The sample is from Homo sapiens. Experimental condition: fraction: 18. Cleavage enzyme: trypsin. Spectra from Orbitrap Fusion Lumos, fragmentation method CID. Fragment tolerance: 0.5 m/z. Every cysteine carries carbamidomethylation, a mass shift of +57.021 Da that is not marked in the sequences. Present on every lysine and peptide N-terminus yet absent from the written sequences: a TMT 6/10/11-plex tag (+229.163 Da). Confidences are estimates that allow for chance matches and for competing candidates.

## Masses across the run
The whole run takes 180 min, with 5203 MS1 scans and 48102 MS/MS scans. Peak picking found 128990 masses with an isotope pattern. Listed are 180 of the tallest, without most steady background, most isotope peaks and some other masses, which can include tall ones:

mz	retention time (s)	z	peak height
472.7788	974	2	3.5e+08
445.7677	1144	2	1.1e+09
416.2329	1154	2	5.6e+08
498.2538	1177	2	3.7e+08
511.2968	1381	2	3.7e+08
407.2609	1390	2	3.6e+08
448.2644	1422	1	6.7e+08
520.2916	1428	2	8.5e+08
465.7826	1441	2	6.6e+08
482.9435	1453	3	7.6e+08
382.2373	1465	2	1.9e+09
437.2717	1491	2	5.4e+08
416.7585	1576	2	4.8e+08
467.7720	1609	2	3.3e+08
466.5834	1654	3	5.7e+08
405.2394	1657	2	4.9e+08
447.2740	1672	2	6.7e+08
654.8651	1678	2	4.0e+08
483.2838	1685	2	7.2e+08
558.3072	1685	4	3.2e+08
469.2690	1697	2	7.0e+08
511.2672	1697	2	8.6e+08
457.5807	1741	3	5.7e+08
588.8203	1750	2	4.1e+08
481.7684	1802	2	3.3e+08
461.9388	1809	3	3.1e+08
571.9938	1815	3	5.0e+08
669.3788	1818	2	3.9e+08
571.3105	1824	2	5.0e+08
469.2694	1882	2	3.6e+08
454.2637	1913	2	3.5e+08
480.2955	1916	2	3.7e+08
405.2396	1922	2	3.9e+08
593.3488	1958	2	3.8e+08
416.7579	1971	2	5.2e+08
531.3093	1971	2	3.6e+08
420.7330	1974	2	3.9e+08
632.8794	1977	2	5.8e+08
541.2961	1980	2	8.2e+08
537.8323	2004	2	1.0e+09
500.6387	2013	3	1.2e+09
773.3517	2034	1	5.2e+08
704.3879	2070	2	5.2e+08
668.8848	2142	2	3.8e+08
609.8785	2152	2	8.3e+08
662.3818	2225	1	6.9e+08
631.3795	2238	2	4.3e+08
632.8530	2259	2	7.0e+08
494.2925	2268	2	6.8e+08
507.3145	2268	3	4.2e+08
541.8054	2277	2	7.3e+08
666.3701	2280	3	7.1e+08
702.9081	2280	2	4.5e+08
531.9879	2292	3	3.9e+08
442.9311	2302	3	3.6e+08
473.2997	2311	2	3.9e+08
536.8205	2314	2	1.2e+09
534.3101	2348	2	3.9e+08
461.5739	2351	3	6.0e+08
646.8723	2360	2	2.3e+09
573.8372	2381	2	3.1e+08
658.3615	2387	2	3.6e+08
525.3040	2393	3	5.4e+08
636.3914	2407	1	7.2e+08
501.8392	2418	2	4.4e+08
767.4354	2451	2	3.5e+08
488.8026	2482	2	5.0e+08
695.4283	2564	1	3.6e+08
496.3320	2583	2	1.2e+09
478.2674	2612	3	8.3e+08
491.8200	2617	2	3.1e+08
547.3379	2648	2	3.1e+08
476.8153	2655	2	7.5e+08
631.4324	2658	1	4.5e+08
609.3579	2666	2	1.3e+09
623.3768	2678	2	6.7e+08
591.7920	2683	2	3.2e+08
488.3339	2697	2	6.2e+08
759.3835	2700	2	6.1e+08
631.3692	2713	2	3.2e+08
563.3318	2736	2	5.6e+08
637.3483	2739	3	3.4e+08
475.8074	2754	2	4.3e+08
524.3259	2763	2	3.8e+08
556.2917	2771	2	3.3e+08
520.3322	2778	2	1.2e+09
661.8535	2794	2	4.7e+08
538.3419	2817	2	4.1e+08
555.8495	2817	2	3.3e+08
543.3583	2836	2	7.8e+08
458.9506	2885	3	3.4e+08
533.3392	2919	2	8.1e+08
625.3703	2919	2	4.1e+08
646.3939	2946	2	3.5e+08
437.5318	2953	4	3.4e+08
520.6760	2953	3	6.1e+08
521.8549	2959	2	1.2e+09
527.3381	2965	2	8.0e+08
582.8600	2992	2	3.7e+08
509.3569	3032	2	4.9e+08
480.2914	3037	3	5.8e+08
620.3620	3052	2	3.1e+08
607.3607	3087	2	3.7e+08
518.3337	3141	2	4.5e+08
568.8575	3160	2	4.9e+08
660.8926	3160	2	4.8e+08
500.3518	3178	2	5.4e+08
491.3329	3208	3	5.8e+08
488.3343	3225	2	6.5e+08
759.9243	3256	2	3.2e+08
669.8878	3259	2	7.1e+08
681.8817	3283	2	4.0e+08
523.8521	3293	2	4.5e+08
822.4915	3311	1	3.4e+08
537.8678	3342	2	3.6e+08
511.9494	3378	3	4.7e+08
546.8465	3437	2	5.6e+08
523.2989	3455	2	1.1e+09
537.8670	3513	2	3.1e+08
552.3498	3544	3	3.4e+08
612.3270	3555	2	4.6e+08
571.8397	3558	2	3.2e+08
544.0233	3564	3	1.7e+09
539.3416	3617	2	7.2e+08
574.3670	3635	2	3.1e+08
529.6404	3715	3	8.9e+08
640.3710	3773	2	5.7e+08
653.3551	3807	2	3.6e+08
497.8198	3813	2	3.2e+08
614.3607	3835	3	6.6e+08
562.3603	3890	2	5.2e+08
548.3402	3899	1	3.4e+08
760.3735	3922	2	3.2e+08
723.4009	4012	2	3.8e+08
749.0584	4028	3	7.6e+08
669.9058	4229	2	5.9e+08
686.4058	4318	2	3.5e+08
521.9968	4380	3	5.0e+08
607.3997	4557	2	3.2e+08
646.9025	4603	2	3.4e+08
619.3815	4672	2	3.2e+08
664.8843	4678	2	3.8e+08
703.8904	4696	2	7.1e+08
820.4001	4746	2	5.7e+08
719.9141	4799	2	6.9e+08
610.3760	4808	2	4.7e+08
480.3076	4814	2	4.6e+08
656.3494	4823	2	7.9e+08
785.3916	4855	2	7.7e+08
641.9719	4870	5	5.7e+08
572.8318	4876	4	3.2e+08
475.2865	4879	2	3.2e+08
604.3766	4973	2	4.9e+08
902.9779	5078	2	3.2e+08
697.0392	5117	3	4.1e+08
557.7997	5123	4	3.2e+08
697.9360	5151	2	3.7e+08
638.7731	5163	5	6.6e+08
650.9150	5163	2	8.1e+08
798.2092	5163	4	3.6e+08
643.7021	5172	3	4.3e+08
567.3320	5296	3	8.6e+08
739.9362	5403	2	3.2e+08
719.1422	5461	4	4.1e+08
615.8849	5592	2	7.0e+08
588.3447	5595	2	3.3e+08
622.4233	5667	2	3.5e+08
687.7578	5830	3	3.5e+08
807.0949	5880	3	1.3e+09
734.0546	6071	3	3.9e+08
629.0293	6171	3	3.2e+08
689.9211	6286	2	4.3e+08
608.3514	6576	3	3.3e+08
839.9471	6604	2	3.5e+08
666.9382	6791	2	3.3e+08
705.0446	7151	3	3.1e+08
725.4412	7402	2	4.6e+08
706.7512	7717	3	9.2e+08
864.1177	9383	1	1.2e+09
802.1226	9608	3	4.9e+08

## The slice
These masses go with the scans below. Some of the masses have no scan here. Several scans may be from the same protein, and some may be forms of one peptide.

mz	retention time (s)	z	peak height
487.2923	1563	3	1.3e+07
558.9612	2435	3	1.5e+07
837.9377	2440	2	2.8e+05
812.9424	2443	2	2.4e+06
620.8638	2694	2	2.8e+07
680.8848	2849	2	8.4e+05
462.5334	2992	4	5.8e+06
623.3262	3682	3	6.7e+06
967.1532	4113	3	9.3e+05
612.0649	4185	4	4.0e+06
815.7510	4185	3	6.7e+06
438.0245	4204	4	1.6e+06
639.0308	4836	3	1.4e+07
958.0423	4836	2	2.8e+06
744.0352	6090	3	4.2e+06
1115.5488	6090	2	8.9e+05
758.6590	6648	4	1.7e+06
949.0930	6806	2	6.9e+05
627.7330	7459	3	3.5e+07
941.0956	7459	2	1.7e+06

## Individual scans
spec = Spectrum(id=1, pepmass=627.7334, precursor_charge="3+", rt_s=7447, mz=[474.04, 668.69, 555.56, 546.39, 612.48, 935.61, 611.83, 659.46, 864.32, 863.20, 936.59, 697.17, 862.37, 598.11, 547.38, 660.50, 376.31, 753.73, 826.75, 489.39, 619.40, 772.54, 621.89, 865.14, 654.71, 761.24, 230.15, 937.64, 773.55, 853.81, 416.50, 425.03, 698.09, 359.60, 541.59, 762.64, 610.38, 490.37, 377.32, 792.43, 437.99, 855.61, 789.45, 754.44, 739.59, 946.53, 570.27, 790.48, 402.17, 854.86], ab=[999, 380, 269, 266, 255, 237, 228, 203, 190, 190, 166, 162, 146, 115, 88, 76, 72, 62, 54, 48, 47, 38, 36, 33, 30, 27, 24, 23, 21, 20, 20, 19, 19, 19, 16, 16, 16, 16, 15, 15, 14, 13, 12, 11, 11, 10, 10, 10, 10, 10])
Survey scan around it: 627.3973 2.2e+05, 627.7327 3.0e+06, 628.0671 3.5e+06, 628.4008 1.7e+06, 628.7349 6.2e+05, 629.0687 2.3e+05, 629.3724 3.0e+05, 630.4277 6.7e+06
Peptide matches:
#1 MKLDYILGLK 99%
Source protein: Small ribosomal subunit protein uS4 (RPS9, P46781)
Peak labels:
* 376.31 = y1 +K
* 489.39 = y2 +L
* 546.39 = y3 +G
* 659.46 = y4 +L
* 772.54 = y5 +I
* 935.61 = y6 +Y
* 761.24 = y9^2+ +KLD
* 474.04 = b4^2+
* 555.56 = b5^2+ +Y
* 611.83 = b6^2+ +I
* 668.69 = b7^2+ +L
* 697.17 = b8^2+ +G
* 753.73 = b9^2+ +L
* 621.89 = prec-H2O^3+
* 377.32 = y1 13C
* 490.37 = y2 13C
* 547.38 = y3 13C
* 660.50 = y4 13C
* 773.55 = y5 13C
* 936.59 = y6 13C

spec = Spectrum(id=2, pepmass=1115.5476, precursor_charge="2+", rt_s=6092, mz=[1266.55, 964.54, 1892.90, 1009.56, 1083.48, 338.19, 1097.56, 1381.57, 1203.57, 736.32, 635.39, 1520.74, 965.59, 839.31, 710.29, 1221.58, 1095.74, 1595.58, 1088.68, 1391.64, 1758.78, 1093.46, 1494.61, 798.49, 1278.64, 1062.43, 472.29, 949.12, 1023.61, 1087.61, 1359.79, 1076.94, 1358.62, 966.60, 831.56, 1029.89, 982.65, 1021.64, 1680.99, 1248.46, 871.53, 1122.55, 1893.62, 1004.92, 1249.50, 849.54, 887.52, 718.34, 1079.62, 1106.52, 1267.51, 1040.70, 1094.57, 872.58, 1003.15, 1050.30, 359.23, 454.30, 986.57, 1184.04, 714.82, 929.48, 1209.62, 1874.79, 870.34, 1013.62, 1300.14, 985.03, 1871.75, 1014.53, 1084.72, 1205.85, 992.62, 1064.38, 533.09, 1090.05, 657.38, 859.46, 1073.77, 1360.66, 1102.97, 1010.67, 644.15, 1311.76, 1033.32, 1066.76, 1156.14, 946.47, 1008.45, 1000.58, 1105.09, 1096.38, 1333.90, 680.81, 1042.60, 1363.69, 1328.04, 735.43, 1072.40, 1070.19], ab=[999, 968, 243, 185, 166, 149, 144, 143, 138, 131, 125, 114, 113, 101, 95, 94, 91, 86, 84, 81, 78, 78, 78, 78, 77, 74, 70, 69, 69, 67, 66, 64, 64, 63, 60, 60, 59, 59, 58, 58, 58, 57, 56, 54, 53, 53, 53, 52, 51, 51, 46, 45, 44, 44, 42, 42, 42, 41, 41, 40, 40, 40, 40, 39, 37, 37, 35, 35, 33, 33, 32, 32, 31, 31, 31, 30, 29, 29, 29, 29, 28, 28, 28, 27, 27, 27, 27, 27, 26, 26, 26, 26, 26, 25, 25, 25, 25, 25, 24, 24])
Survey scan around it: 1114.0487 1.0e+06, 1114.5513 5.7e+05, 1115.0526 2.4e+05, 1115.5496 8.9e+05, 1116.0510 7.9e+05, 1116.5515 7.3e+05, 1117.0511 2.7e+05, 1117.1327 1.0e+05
Peptide matches:
#1 ELYTLDGTVGIECPDYR 99%
Source protein: FAST kinase domain-containing protein 5, mitochondrial (FASTKD5, Q7L8L6)
Peak labels:
* 338.19 = y2 +YR
* 710.29 = y5 +CPD
* 839.31 = y6 +E
* 1009.56 = y8 +GI
* 1209.62 = y10 +TV
* 1266.55 = y11 +G
* 1381.57 = y12 +D
* 1494.61 = y13 +L
* 1595.58 = y14 +T
* 798.49 = y14^2+
* 1758.78 = y15 +Y
* 359.23 = b1 +E
* 472.29 = b2 +L
* 635.39 = b3 +Y
* 736.32 = b4 +T
* 849.54 = b5 +L
* 964.54 = b6 +D
* 1021.64 = b7 +G
* 1122.55 = b8 +T
* 1221.58 = b9 +V
* 1278.64 = b10 +G
* 1391.64 = b11 +I
* 1520.74 = b12 +E
* 1892.90 = b15 +CPD
* 1248.46 = y11-H2O
* 454.30 = b2-H2O
* 718.34 = b4-H2O
* 831.56 = b5-H2O
* 946.47 = b6-H2O
* 1203.57 = b9-H2O
* 1874.79 = b15-H2O
* 1106.52 = prec-H2O^2+
* 965.59 = b6 13C
* 1010.67 = y8 13C
* 1267.51 = y11 13C

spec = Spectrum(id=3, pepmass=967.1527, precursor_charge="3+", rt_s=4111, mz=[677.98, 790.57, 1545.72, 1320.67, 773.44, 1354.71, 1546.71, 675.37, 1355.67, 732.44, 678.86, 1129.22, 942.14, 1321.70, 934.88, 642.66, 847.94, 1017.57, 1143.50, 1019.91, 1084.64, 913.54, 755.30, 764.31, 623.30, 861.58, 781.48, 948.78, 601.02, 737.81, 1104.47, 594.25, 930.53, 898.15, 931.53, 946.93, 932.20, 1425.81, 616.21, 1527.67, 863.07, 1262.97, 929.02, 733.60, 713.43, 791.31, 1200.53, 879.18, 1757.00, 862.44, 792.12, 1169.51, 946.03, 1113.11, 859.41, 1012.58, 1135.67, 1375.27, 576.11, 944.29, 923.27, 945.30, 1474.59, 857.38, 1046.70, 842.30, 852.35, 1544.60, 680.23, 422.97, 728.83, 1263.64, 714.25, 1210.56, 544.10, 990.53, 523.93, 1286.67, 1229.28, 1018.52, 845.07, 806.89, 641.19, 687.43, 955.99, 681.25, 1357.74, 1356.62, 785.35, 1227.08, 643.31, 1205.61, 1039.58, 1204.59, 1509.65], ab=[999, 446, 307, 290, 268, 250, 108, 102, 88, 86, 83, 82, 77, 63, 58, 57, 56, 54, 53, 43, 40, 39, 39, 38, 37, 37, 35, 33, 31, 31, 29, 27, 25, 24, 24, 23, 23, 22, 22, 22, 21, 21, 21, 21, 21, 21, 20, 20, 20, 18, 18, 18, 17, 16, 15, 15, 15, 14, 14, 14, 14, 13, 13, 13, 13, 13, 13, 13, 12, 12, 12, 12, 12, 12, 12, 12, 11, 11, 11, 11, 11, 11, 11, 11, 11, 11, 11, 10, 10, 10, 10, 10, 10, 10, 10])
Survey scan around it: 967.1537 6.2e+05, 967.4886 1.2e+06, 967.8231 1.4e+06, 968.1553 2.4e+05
Peptide matches:
#1 ALASGTEASSTDPGAPGGPGGAEGPMAK 99%
Source protein: Ubiquitin-conjugating enzyme E2 S (UBE2S, Q16763)
Peak labels:
* 675.37 = y4
* 732.44 = y5 +G
* 861.58 = y6 +E
* 1143.50 = y10
* 601.02 = y11^2+ +G
* 1354.71 = y13 +PG
* 677.98 = y13^2+
* 1425.81 = y14 +A
* 790.57 = y16^2+ +PG
* 847.94 = y17^2+ +D
* 942.14 = y19^2+ +ST
* 930.53 = b8
* 1017.57 = b9 +S
* 1320.67 = b12 +STD
* 737.81 = b14^2+ +PG
* 1545.72 = b15 +A
* 773.44 = b15^2+
* 1019.91 = b22^2+
* 1084.64 = b23^2+ +E
* 781.48 = y16-H2O^2+
* 1527.67 = b15-H2O
* 764.31 = b15-H2O^2+
* 946.93 = b20-H2O^2+
* 733.60 = y5 13C
* 862.44 = y6 13C
* 1018.52 = b9 13C
* 1321.70 = b12 13C
* 1355.67 = y13 13C
* 1546.71 = b15 13C

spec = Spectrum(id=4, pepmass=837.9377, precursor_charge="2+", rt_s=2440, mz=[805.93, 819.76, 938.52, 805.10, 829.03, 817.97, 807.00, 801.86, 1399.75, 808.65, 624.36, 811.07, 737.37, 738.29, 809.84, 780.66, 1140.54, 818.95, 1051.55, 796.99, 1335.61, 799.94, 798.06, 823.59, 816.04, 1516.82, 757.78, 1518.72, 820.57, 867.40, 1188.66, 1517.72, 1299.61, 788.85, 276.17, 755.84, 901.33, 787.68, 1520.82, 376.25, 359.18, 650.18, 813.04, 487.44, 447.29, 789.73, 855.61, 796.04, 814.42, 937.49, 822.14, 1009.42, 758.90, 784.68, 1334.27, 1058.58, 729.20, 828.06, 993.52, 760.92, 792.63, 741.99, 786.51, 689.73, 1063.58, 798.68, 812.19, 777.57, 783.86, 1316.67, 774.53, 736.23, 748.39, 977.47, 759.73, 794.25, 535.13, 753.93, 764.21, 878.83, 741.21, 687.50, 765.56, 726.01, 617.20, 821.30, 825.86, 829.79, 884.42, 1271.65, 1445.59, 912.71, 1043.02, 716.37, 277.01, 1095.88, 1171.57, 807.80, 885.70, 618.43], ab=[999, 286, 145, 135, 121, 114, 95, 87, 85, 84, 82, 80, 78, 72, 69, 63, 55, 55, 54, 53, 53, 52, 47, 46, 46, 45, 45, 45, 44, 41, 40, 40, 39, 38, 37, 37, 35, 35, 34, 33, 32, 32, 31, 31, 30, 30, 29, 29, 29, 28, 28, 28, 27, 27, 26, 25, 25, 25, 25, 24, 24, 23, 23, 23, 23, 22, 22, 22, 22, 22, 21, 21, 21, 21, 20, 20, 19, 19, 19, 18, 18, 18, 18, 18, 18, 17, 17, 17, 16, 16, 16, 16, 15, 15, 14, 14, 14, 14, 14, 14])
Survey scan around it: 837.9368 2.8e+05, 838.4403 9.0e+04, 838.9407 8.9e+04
Peptide matches:
#1 EQHIAECMAK 99%
Source protein: Large ribosomal subunit protein mL64 (GADD45GIP1, Q8TAE8)
Peak labels:
* 376.25 = y1 +K
* 447.29 = y2 +A
* 867.40 = y5 +ECM
* 938.52 = y6 +A
* 1051.55 = y7 +I
* 1188.66 = y8 +H
* 1316.67 = y9 +Q
* 359.18 = b1 +E
* 624.36 = b3 +QH
* 737.37 = b4 +I
* 808.65 = b5 +A
* 937.49 = b6 +E
* 829.03 = prec-H2O^2+

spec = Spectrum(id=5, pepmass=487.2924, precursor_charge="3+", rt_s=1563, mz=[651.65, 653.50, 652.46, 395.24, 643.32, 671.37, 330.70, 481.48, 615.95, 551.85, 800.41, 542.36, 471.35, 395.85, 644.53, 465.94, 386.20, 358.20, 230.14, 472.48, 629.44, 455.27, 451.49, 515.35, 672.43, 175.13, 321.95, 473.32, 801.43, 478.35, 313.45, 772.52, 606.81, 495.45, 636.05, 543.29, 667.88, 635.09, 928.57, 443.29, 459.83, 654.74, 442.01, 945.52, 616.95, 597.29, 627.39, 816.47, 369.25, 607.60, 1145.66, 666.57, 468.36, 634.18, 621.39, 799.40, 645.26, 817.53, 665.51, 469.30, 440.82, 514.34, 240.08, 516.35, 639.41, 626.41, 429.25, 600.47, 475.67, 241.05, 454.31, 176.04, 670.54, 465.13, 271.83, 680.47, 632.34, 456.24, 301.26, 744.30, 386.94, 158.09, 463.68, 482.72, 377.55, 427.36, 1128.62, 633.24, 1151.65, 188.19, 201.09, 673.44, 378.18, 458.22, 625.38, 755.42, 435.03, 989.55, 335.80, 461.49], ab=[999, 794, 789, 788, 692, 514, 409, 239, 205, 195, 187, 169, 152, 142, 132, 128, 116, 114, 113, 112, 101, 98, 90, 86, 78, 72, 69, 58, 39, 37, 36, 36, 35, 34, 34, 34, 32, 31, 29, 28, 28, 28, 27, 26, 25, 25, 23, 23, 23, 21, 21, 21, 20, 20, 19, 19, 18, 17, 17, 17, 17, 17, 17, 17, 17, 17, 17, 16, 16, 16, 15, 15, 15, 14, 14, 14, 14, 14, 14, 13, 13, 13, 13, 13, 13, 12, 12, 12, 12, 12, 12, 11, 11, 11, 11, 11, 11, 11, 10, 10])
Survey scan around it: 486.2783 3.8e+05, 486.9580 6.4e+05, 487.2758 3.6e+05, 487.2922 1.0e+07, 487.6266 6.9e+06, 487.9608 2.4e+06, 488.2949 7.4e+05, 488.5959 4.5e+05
Peptide matches:
#1 QLAEEQKR 99%
Source protein: Large ribosomal subunit protein mL64 (GADD45GIP1, Q8TAE8)
Peak labels:
* 175.13 = y1 +R
* 395.24 = y4^2+ +EQK
* 459.83 = y5^2+ +E
* 495.45 = y6^2+ +A
* 551.85 = y7^2+ +L
* 358.20 = b1 +Q
* 471.35 = b2 +L
* 542.36 = b3 +A
* 671.37 = b4 +E
* 800.41 = b5 +E
* 928.57 = b6 +Q
* 643.32 = b7^2+ +K
* 515.35 = y2-NH3
* 386.20 = y4-H2O^2+
* 443.29 = a2
* 330.70 = y6^3+ or y3^2+
* 481.48 = prec-H2O^3+
* 516.35 = y2-NH3 13C
* 543.29 = b3 13C
* 672.43 = b4 13C
* 801.43 = b5 13C

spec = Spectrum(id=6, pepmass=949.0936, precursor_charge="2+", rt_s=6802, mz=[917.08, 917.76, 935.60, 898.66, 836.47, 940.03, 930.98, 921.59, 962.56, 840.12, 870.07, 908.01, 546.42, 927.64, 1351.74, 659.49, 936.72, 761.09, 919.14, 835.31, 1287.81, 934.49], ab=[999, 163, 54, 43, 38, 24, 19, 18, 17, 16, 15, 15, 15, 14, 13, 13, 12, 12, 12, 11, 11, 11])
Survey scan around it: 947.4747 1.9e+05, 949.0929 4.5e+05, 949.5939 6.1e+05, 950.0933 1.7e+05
Compared with scan 1, this peptide measures about 15.99 Da heavier. The peaks in common include that scan's y3, y4 and y6.
Peptide matches:
#1 M(ox)KLDYILGLK 90%
Source protein: Small ribosomal subunit protein uS4 (RPS9, P46781)
Peak labels:
* 546.42 = y3 +GLK
* 659.49 = y4 +L
* 935.60 = y6 +YI
* 962.56 = b4
* 940.03 = prec-H2O^2+
* 936.72 = y6 13C

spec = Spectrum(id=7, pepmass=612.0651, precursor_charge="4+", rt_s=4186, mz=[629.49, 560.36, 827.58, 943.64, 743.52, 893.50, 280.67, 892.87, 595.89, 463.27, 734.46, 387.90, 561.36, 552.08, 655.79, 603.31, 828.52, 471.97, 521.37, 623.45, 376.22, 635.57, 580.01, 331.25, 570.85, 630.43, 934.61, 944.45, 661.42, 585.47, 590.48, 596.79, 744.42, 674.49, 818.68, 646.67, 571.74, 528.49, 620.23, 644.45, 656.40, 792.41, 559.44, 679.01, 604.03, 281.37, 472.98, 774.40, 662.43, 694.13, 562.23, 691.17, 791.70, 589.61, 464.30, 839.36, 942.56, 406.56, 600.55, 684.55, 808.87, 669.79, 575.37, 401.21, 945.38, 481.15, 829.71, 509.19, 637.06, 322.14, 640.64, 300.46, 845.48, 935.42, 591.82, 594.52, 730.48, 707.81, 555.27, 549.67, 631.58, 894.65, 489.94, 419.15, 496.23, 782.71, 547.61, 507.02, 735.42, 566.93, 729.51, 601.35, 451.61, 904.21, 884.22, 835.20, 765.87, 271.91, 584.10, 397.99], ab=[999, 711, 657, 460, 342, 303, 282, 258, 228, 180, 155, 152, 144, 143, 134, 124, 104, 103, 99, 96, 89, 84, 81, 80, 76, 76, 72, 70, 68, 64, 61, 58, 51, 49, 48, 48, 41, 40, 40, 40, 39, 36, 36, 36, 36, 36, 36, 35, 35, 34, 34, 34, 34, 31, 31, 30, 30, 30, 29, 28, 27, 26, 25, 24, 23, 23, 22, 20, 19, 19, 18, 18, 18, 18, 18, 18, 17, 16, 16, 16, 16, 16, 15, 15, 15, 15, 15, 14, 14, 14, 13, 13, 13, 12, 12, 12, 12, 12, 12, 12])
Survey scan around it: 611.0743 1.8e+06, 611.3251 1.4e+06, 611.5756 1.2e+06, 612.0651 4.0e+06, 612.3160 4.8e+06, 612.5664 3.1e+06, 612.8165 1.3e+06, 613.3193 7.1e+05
Peptide matches:
#1 TMIVHDDVESEPAMTPSK 99%
Source protein: Isoform 3 of Mitogen-activated protein kinase kinase kinase kinase 4 (MAP4K4, O95819-3) (or a close relative)
Peak labels:
* 376.22 = y1 +K
* 463.27 = y2 +S
* 560.36 = y3 +P
* 280.67 = y3^2+
* 661.42 = y4 +T
* 792.41 = y5 +M
* 331.25 = b1 +T
* 575.37 = b3 +MI
* 674.49 = b4 +V
* 521.37 = b7^2+ +HDD
* 635.57 = b9^2+ +VE
* 743.52 = b11^2+ +SE
* 827.58 = b13^2+ +PA
* 892.87 = b14^2+ +M
* 943.64 = b15^2+ +T
* 774.40 = y5-H2O
* 580.01 = y9-H2O^2+
* 734.46 = b11-H2O^2+
* 464.30 = y2 13C
* 561.36 = y3 13C
* 662.43 = y4 13C

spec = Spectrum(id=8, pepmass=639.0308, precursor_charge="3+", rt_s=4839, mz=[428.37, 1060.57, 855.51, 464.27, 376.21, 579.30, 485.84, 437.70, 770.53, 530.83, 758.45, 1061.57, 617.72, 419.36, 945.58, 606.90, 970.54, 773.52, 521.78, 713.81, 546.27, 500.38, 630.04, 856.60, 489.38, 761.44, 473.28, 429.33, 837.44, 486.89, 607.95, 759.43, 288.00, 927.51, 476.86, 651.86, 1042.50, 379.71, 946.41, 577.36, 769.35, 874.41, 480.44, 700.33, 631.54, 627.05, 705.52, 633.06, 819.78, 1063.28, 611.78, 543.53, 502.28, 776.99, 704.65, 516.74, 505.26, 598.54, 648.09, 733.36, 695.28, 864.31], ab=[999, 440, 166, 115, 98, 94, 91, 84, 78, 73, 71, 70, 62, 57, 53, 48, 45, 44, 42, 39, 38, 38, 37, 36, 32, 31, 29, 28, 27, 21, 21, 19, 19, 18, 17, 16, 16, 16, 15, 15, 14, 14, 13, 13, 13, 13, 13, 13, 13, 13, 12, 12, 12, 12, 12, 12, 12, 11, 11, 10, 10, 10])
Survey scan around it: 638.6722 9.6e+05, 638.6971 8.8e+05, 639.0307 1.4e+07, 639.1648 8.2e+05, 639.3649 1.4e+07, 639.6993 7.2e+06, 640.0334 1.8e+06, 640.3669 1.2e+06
Peptide matches:
#1 EVTTLTADPPDGIK 99%
Source protein: Ubiquitin-conjugating enzyme E2 S (UBE2S, Q16763)
Peak labels:
* 376.21 = y1 +K
* 489.38 = y2 +I
* 546.27 = y3 +G
* 758.45 = y5 +PD
* 855.51 = y6 +P
* 428.37 = y6^2+
* 970.54 = y7 +D
* 485.84 = y7^2+
* 773.52 = b5
* 437.70 = b6^2+ +T
* 945.58 = b7 +A
* 473.28 = b7^2+
* 1060.57 = b8 +D
* 530.83 = b8^2+
* 579.30 = b9^2+ +P
* 713.81 = b12^2+ +PDG
* 837.44 = y6-H2O
* 464.27 = b7-H2O^2+
* 761.44 = b13-H2O^2+
* 759.43 = y5 13C
* 856.60 = y6 13C
* 946.41 = b7 13C
* 1061.57 = b8 13C

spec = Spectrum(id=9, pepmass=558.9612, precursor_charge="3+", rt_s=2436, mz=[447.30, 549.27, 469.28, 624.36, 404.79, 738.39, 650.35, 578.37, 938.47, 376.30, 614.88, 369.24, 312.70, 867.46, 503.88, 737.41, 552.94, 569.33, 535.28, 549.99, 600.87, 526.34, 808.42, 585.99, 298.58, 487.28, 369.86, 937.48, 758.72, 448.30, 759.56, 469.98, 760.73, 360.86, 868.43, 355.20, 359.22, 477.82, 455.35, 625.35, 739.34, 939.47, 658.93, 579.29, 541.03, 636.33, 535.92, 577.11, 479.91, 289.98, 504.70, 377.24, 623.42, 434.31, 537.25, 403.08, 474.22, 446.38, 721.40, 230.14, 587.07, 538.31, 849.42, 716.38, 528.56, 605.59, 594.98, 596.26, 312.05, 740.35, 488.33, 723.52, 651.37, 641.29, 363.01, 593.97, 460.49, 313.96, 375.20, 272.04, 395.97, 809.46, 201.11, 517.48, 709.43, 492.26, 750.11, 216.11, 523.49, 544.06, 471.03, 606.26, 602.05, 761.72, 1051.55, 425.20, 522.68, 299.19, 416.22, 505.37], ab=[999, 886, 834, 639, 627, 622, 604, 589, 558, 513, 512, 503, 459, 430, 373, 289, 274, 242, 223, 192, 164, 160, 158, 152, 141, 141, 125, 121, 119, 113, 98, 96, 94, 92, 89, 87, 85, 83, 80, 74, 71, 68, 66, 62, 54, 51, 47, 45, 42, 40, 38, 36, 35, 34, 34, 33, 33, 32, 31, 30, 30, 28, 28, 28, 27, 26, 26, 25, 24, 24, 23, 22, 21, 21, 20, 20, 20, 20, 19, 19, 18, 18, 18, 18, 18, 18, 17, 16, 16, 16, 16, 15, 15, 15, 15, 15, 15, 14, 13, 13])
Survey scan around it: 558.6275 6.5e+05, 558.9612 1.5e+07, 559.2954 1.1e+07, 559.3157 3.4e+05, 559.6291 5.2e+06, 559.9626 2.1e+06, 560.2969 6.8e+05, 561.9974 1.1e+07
The same neutral mass as scan 4, in a different charge state and at about the same time. Recurring here: that scan's b4, b5, b6, y1, y2, y5, y6 and y7.
Peptide matches:
#1 EQHIAECMAK 99%
Source protein: Large ribosomal subunit protein mL64 (GADD45GIP1, Q8TAE8)
Peak labels:
* 376.30 = y1 +K
* 447.30 = y2 +A
* 578.37 = y3 +M
* 738.39 = y4 +C
* 867.46 = y5 +E
* 434.31 = y5^2+
* 938.47 = y6 +A
* 469.98 = y6^2+
* 1051.55 = y7 +I
* 526.34 = y7^2+
* 594.98 = y8^2+ +H
* 658.93 = y9^2+ +Q
* 359.22 = b1 +E
* 487.28 = b2 +Q
* 624.36 = b3 +H
* 312.70 = b3^2+
* 737.41 = b4 +I
* 369.24 = b4^2+
* 808.42 = b5 +A
* 404.79 = b5^2+
* 937.48 = b6 +E
* 549.27 = b7^2+ +C
* 614.88 = b8^2+ +M
* 650.35 = b9^2+ +A
* 721.40 = y4-NH3
* 849.42 = y5-H2O
* 585.99 = y8-H2O^2+
* 596.26 = a3
* 469.28 = b6^2+ or b2-H2O
* 552.94 = prec-H2O^3+
* 377.24 = y1 13C
* 448.30 = y2 13C
* 488.33 = b2 13C
* 579.29 = y3 13C
* 625.35 = b3 13C
* 739.34 = y4 13C
* 809.46 = b5 13C
* 868.43 = y5 13C
* 939.47 = y6 13C

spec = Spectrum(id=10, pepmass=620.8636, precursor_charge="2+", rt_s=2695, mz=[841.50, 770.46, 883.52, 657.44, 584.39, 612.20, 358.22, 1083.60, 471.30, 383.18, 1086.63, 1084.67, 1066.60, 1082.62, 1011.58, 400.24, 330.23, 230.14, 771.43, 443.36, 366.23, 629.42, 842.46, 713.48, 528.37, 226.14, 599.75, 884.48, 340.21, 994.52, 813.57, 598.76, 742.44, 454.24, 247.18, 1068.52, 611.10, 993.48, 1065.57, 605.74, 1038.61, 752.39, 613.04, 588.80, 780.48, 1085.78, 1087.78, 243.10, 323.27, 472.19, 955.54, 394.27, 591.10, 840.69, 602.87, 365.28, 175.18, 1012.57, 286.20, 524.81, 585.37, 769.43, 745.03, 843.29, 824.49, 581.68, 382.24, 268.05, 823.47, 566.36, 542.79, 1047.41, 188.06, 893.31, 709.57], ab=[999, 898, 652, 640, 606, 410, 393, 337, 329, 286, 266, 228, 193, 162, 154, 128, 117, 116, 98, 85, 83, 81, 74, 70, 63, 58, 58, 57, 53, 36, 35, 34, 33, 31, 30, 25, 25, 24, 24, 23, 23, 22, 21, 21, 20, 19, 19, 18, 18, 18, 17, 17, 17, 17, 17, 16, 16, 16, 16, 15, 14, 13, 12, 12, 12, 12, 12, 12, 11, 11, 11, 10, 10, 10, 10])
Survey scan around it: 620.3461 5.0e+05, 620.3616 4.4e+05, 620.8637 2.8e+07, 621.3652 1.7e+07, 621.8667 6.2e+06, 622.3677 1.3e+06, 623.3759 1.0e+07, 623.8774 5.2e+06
Peptide matches:
#1 QIGEIAPQR 99%
Source protein: FAST kinase domain-containing protein 5, mitochondrial (FASTKD5, Q7L8L6)
Peak labels:
* 400.24 = y3 +PQR
* 584.39 = y5 +IA
* 713.48 = y6 +E
* 770.46 = y7 +G
* 883.52 = y8 +I
* 358.22 = b1 +Q
* 528.37 = b3 +IG
* 657.44 = b4 +E
* 841.50 = b6 +IA
* 1066.60 = b8 +PQ
* 383.18 = y3-NH3
* 330.23 = a1
* 443.36 = a2
* 629.42 = a4
* 742.44 = a5
* 813.57 = a6
* 1038.61 = a8
* 471.30 = y4 or b2
* 612.20 = prec-H2O^2+
* 585.37 = y5 13C
* 771.43 = y7 13C
* 842.46 = b6 13C
* 884.48 = y8 13C

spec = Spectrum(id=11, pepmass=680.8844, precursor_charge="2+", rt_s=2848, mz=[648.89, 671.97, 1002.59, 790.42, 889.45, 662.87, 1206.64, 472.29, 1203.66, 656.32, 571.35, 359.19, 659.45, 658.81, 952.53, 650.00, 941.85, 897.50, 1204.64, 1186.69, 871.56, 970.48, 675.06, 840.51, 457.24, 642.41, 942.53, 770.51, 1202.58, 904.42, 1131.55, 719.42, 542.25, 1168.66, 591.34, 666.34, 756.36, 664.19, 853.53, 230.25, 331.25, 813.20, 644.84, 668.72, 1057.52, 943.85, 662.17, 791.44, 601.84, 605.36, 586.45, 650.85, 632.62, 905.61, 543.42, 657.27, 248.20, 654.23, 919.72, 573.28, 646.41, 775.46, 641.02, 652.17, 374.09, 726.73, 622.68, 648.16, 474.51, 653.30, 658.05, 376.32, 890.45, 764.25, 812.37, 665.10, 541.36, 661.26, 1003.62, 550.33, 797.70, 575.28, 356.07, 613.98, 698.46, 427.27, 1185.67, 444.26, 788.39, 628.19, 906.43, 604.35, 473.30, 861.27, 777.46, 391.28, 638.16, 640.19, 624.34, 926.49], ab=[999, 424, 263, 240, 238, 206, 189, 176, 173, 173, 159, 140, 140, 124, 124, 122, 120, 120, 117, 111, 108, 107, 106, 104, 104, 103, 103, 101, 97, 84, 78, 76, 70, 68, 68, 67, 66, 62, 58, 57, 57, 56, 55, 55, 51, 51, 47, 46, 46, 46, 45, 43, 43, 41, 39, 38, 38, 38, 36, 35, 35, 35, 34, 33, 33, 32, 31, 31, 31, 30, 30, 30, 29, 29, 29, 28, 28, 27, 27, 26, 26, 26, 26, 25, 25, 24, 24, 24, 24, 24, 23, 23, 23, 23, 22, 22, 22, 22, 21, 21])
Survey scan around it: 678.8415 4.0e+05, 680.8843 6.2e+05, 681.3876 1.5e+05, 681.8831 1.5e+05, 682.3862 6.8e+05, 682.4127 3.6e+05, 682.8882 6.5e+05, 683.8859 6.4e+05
Peptide matches:
#1 ELVAQTVSER 99%
Source protein: Rho guanine nucleotide exchange factor 1 (ARHGEF1, Q92888)
Peak labels:
* 391.28 = y3 +SER
* 591.34 = y5 +TV
* 719.42 = y6 +Q
* 790.42 = y7 +A
* 889.45 = y8 +V
* 1002.59 = y9 +L
* 359.19 = b1 +E
* 472.29 = b2 +L
* 571.35 = b3 +V
* 642.41 = b4 +A
* 770.51 = b5 +Q
* 871.56 = b6 +T
* 970.48 = b7 +V
* 1057.52 = b8 +S
* 1186.69 = b9 +E
* 573.28 = y5-H2O
* 624.34 = b4-H2O
* 853.53 = b6-H2O
* 952.53 = b7-H2O
* 1168.66 = b9-H2O
* 331.25 = a1
* 444.26 = a2
* 942.53 = a7
* 671.97 = prec-H2O^2+
* 791.44 = y7 13C
* 890.45 = y8 13C
* 1003.62 = y9 13C

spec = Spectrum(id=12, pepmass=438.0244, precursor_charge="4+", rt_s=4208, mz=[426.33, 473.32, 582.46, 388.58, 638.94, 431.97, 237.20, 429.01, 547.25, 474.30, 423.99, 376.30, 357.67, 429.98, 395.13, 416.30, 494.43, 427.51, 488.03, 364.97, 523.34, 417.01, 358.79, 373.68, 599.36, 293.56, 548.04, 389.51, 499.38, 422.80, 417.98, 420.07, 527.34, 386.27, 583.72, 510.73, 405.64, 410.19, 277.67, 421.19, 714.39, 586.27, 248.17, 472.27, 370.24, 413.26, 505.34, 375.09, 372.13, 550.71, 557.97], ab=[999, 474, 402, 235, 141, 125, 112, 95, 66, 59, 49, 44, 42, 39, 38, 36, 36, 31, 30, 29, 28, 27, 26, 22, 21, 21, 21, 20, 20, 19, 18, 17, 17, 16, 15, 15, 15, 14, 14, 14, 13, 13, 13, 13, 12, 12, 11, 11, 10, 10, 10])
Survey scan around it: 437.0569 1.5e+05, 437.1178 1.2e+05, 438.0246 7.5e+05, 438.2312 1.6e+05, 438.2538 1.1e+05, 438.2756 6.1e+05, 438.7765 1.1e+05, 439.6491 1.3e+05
Peptide matches: not identified

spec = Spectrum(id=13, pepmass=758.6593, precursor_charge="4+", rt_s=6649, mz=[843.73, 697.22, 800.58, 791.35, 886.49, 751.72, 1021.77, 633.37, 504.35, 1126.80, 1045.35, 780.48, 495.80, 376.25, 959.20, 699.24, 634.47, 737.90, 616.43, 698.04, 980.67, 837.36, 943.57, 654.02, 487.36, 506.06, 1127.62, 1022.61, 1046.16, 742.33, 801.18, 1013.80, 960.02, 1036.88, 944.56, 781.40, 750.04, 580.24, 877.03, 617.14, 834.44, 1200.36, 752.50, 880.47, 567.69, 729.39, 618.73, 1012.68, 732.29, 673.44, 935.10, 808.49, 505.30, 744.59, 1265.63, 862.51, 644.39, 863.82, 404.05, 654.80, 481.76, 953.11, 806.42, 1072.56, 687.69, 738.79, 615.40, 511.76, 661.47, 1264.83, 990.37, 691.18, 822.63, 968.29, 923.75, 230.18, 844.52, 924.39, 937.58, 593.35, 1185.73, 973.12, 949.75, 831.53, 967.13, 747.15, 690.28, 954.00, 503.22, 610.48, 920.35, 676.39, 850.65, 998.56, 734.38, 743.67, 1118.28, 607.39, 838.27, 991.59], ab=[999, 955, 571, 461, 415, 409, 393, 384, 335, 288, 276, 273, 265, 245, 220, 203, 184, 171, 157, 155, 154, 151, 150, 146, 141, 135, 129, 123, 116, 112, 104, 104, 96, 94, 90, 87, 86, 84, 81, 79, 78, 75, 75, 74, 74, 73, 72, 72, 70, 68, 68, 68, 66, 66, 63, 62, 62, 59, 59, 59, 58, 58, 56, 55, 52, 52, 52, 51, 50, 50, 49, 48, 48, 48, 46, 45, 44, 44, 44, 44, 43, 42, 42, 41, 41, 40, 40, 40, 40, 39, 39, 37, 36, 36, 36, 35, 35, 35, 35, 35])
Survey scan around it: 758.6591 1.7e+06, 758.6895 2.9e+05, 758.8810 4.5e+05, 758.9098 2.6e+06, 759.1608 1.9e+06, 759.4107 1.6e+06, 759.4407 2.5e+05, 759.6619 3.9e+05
Peptide matches:
#1 RDETMQPAKPSFLEYFEQK 99%
Source protein: Serine/threonine-protein kinase 4 (STK4, Q13043)
Peak labels:
* 376.25 = y1 +K
* 504.35 = y2 +Q
* 633.37 = y3 +E
* 780.48 = y4 +F
* 943.57 = y5 +Y
* 1072.56 = y6 +E
* 1185.73 = y7 +L
* 937.58 = y11^2+
* 973.12 = y12^2+ +A
* 1021.77 = y13^2+ +P
* 862.51 = b5
* 495.80 = b6^2+ +Q
* 506.06 = b9^3+ +PAK
* 850.65 = b11^2+ +PS
* 980.67 = b13^2+ +FL
* 654.02 = b13^3+
* 1045.35 = b14^2+ +E
* 697.22 = b14^3+
* 1126.80 = b15^2+ +Y
* 751.72 = b15^3+
* 800.58 = b16^3+ +F
* 1264.83 = b17^2+ +E
* 843.73 = b17^3+
* 886.49 = b18^3+ +Q
* 487.36 = y2-NH3
* 615.40 = y3-H2O
* 616.43 = b12^3+ or y3-NH3
* 505.30 = y2 13C
* 634.47 = y3 13C
* 781.40 = y4 13C
* 944.56 = y5 13C

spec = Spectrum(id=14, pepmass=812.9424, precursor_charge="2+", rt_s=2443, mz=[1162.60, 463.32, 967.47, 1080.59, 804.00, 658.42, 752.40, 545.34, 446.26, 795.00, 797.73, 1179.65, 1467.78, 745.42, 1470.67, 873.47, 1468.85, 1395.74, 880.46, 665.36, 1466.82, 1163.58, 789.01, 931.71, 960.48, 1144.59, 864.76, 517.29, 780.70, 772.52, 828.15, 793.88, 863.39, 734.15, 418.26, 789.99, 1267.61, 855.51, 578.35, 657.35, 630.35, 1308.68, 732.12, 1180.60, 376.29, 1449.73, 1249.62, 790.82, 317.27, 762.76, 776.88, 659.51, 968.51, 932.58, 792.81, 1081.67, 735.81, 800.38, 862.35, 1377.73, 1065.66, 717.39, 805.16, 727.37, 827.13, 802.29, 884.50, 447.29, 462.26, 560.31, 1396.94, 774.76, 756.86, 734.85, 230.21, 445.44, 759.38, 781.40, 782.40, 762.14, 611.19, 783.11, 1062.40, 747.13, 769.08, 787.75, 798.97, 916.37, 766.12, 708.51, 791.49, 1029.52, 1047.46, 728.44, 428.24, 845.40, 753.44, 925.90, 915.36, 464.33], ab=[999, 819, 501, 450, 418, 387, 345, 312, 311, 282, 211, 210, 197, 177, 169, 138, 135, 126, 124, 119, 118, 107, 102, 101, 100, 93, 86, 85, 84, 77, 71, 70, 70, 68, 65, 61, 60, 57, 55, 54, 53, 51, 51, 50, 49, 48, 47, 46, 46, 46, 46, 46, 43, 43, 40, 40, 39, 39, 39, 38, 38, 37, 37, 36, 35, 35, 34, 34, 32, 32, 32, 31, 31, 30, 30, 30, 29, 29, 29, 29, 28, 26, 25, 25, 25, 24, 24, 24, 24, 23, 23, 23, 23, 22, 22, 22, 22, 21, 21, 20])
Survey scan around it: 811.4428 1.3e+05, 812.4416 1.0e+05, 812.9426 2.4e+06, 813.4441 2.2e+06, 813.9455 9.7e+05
Peptide matches:
#1 SEVLSQSSDSK 99%
Source protein: Isoform 3 of Mitogen-activated protein kinase kinase kinase kinase 4 (MAP4K4, O95819-3) (or a close relative)
Peak labels:
* 376.29 = y1 +K
* 463.32 = y2 +S
* 578.35 = y3 +D
* 665.36 = y4 +S
* 752.40 = y5 +S
* 880.46 = y6 +Q
* 967.47 = y7 +S
* 1080.59 = y8 +L
* 1179.65 = y9 +V
* 1308.68 = y10 +E
* 317.27 = b1 +S
* 446.26 = b2 +E
* 545.34 = b3 +V
* 658.42 = b4 +L
* 745.42 = b5 +S
* 873.47 = b6 +Q
* 960.48 = b7 +S
* 1047.46 = b8 +S
* 1162.60 = b9 +D
* 1249.62 = b10 +S
* 560.31 = y3-H2O
* 862.35 = y6-H2O
* 863.39 = y6-NH3
* 428.24 = b2-H2O
* 727.37 = b5-H2O
* 855.51 = b6-H2O
* 1029.52 = b8-H2O
* 1144.59 = b9-H2O
* 418.26 = a2
* 517.29 = a3
* 630.35 = a4
* 804.00 = prec-H2O^2+
* 447.29 = b2 13C
* 464.33 = y2 13C
* 659.51 = b4 13C
* 753.44 = y5 13C
* 968.51 = y7 13C
* 1081.67 = y8 13C
* 1163.58 = b9 13C
* 1180.60 = y9 13C

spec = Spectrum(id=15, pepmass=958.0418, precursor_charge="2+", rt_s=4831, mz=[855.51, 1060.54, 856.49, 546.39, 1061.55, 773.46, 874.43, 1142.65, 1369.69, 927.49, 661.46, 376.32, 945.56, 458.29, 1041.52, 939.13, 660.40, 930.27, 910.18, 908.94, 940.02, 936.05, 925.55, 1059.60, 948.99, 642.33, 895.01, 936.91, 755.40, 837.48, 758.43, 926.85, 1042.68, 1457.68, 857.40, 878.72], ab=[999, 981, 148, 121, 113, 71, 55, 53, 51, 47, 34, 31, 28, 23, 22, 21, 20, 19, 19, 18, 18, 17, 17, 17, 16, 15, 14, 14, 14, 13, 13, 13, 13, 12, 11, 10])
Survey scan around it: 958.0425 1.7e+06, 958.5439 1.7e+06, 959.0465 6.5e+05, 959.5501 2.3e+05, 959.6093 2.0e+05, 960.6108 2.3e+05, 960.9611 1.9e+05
The same neutral mass as scan 8, in a different charge state and at about the same time. Shared peaks include scan 8's b5, b7, b8, y1, y3, y5 and y6.
Peptide matches:
#1 EVTTLTADPPDGIK 99%
Source protein: Ubiquitin-conjugating enzyme E2 S (UBE2S, Q16763)
Peak labels:
* 376.32 = y1 +K
* 546.39 = y3 +GI
* 661.46 = y4 +D
* 758.43 = y5 +P
* 855.51 = y6 +P
* 1041.52 = y8 +AD
* 1142.65 = y9 +T
* 458.29 = b2 +EV
* 660.40 = b4 +TT
* 773.46 = b5 +L
* 874.43 = b6 +T
* 945.56 = b7 +A
* 1060.54 = b8 +D
* 1369.69 = b11 +PPD
* 642.33 = b4-H2O
* 927.49 = b7-H2O
* 1061.55 = b8 13C

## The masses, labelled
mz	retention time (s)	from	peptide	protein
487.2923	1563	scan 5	QLAEEQKR	GADD45GIP1
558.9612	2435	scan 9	EQHIAECMAK	GADD45GIP1
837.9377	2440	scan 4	EQHIAECMAK	GADD45GIP1
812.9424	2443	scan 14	SEVLSQSSDSK	MAP4K4 (or a close relative)
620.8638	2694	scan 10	QIGEIAPQR	FASTKD5
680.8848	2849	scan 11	ELVAQTVSER	ARHGEF1
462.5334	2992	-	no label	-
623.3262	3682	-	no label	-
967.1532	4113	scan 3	ALASGTEASSTDPGAPGGPGGAEGPMAK	UBE2S
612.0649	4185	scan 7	TMIVHDDVESEPAMTPSK	MAP4K4 (or a close relative)
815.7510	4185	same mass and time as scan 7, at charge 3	TMIVHDDVESEPAMTPSK	MAP4K4 (or a close relative)
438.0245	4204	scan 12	no label	-
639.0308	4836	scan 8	EVTTLTADPPDGIK	UBE2S
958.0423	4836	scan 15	EVTTLTADPPDGIK	UBE2S
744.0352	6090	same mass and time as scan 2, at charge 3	ELYTLDGTVGIECPDYR	FASTKD5
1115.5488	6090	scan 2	ELYTLDGTVGIECPDYR	FASTKD5
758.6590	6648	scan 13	RDETMQPAKPSFLEYFEQK	STK4
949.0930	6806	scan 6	M(ox)KLDYILGLK	RPS9
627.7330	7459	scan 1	MKLDYILGLK	RPS9
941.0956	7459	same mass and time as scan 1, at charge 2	MKLDYILGLK	RPS9

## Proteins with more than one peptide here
- Scans 2 and 10: 2 peptides of FAST kinase domain-containing protein 5, mitochondrial (FASTKD5, Q7L8L6). These scans cover residues 376-384 and 513-529 of its 764 residues.
- Scans 3, 8 and 15: 2 peptides of Ubiquitin-conjugating enzyme E2 S (UBE2S, Q16763). These scans cover residues 19-32 and 170-197 of its 222 residues.
- Scans 4, 5 and 9: 2 peptides of Large ribosomal subunit protein mL64 (GADD45GIP1, Q8TAE8). These scans cover residues 107-114 and 118-127 of its 222 residues.
- Scans 7 and 14: 2 peptides of Isoform 3 of Mitogen-activated protein kinase kinase kinase kinase 4 (MAP4K4, O95819-3). These scans cover residues 667-677 and 895-912 of its 1320 residues. Each could also come from a close relative.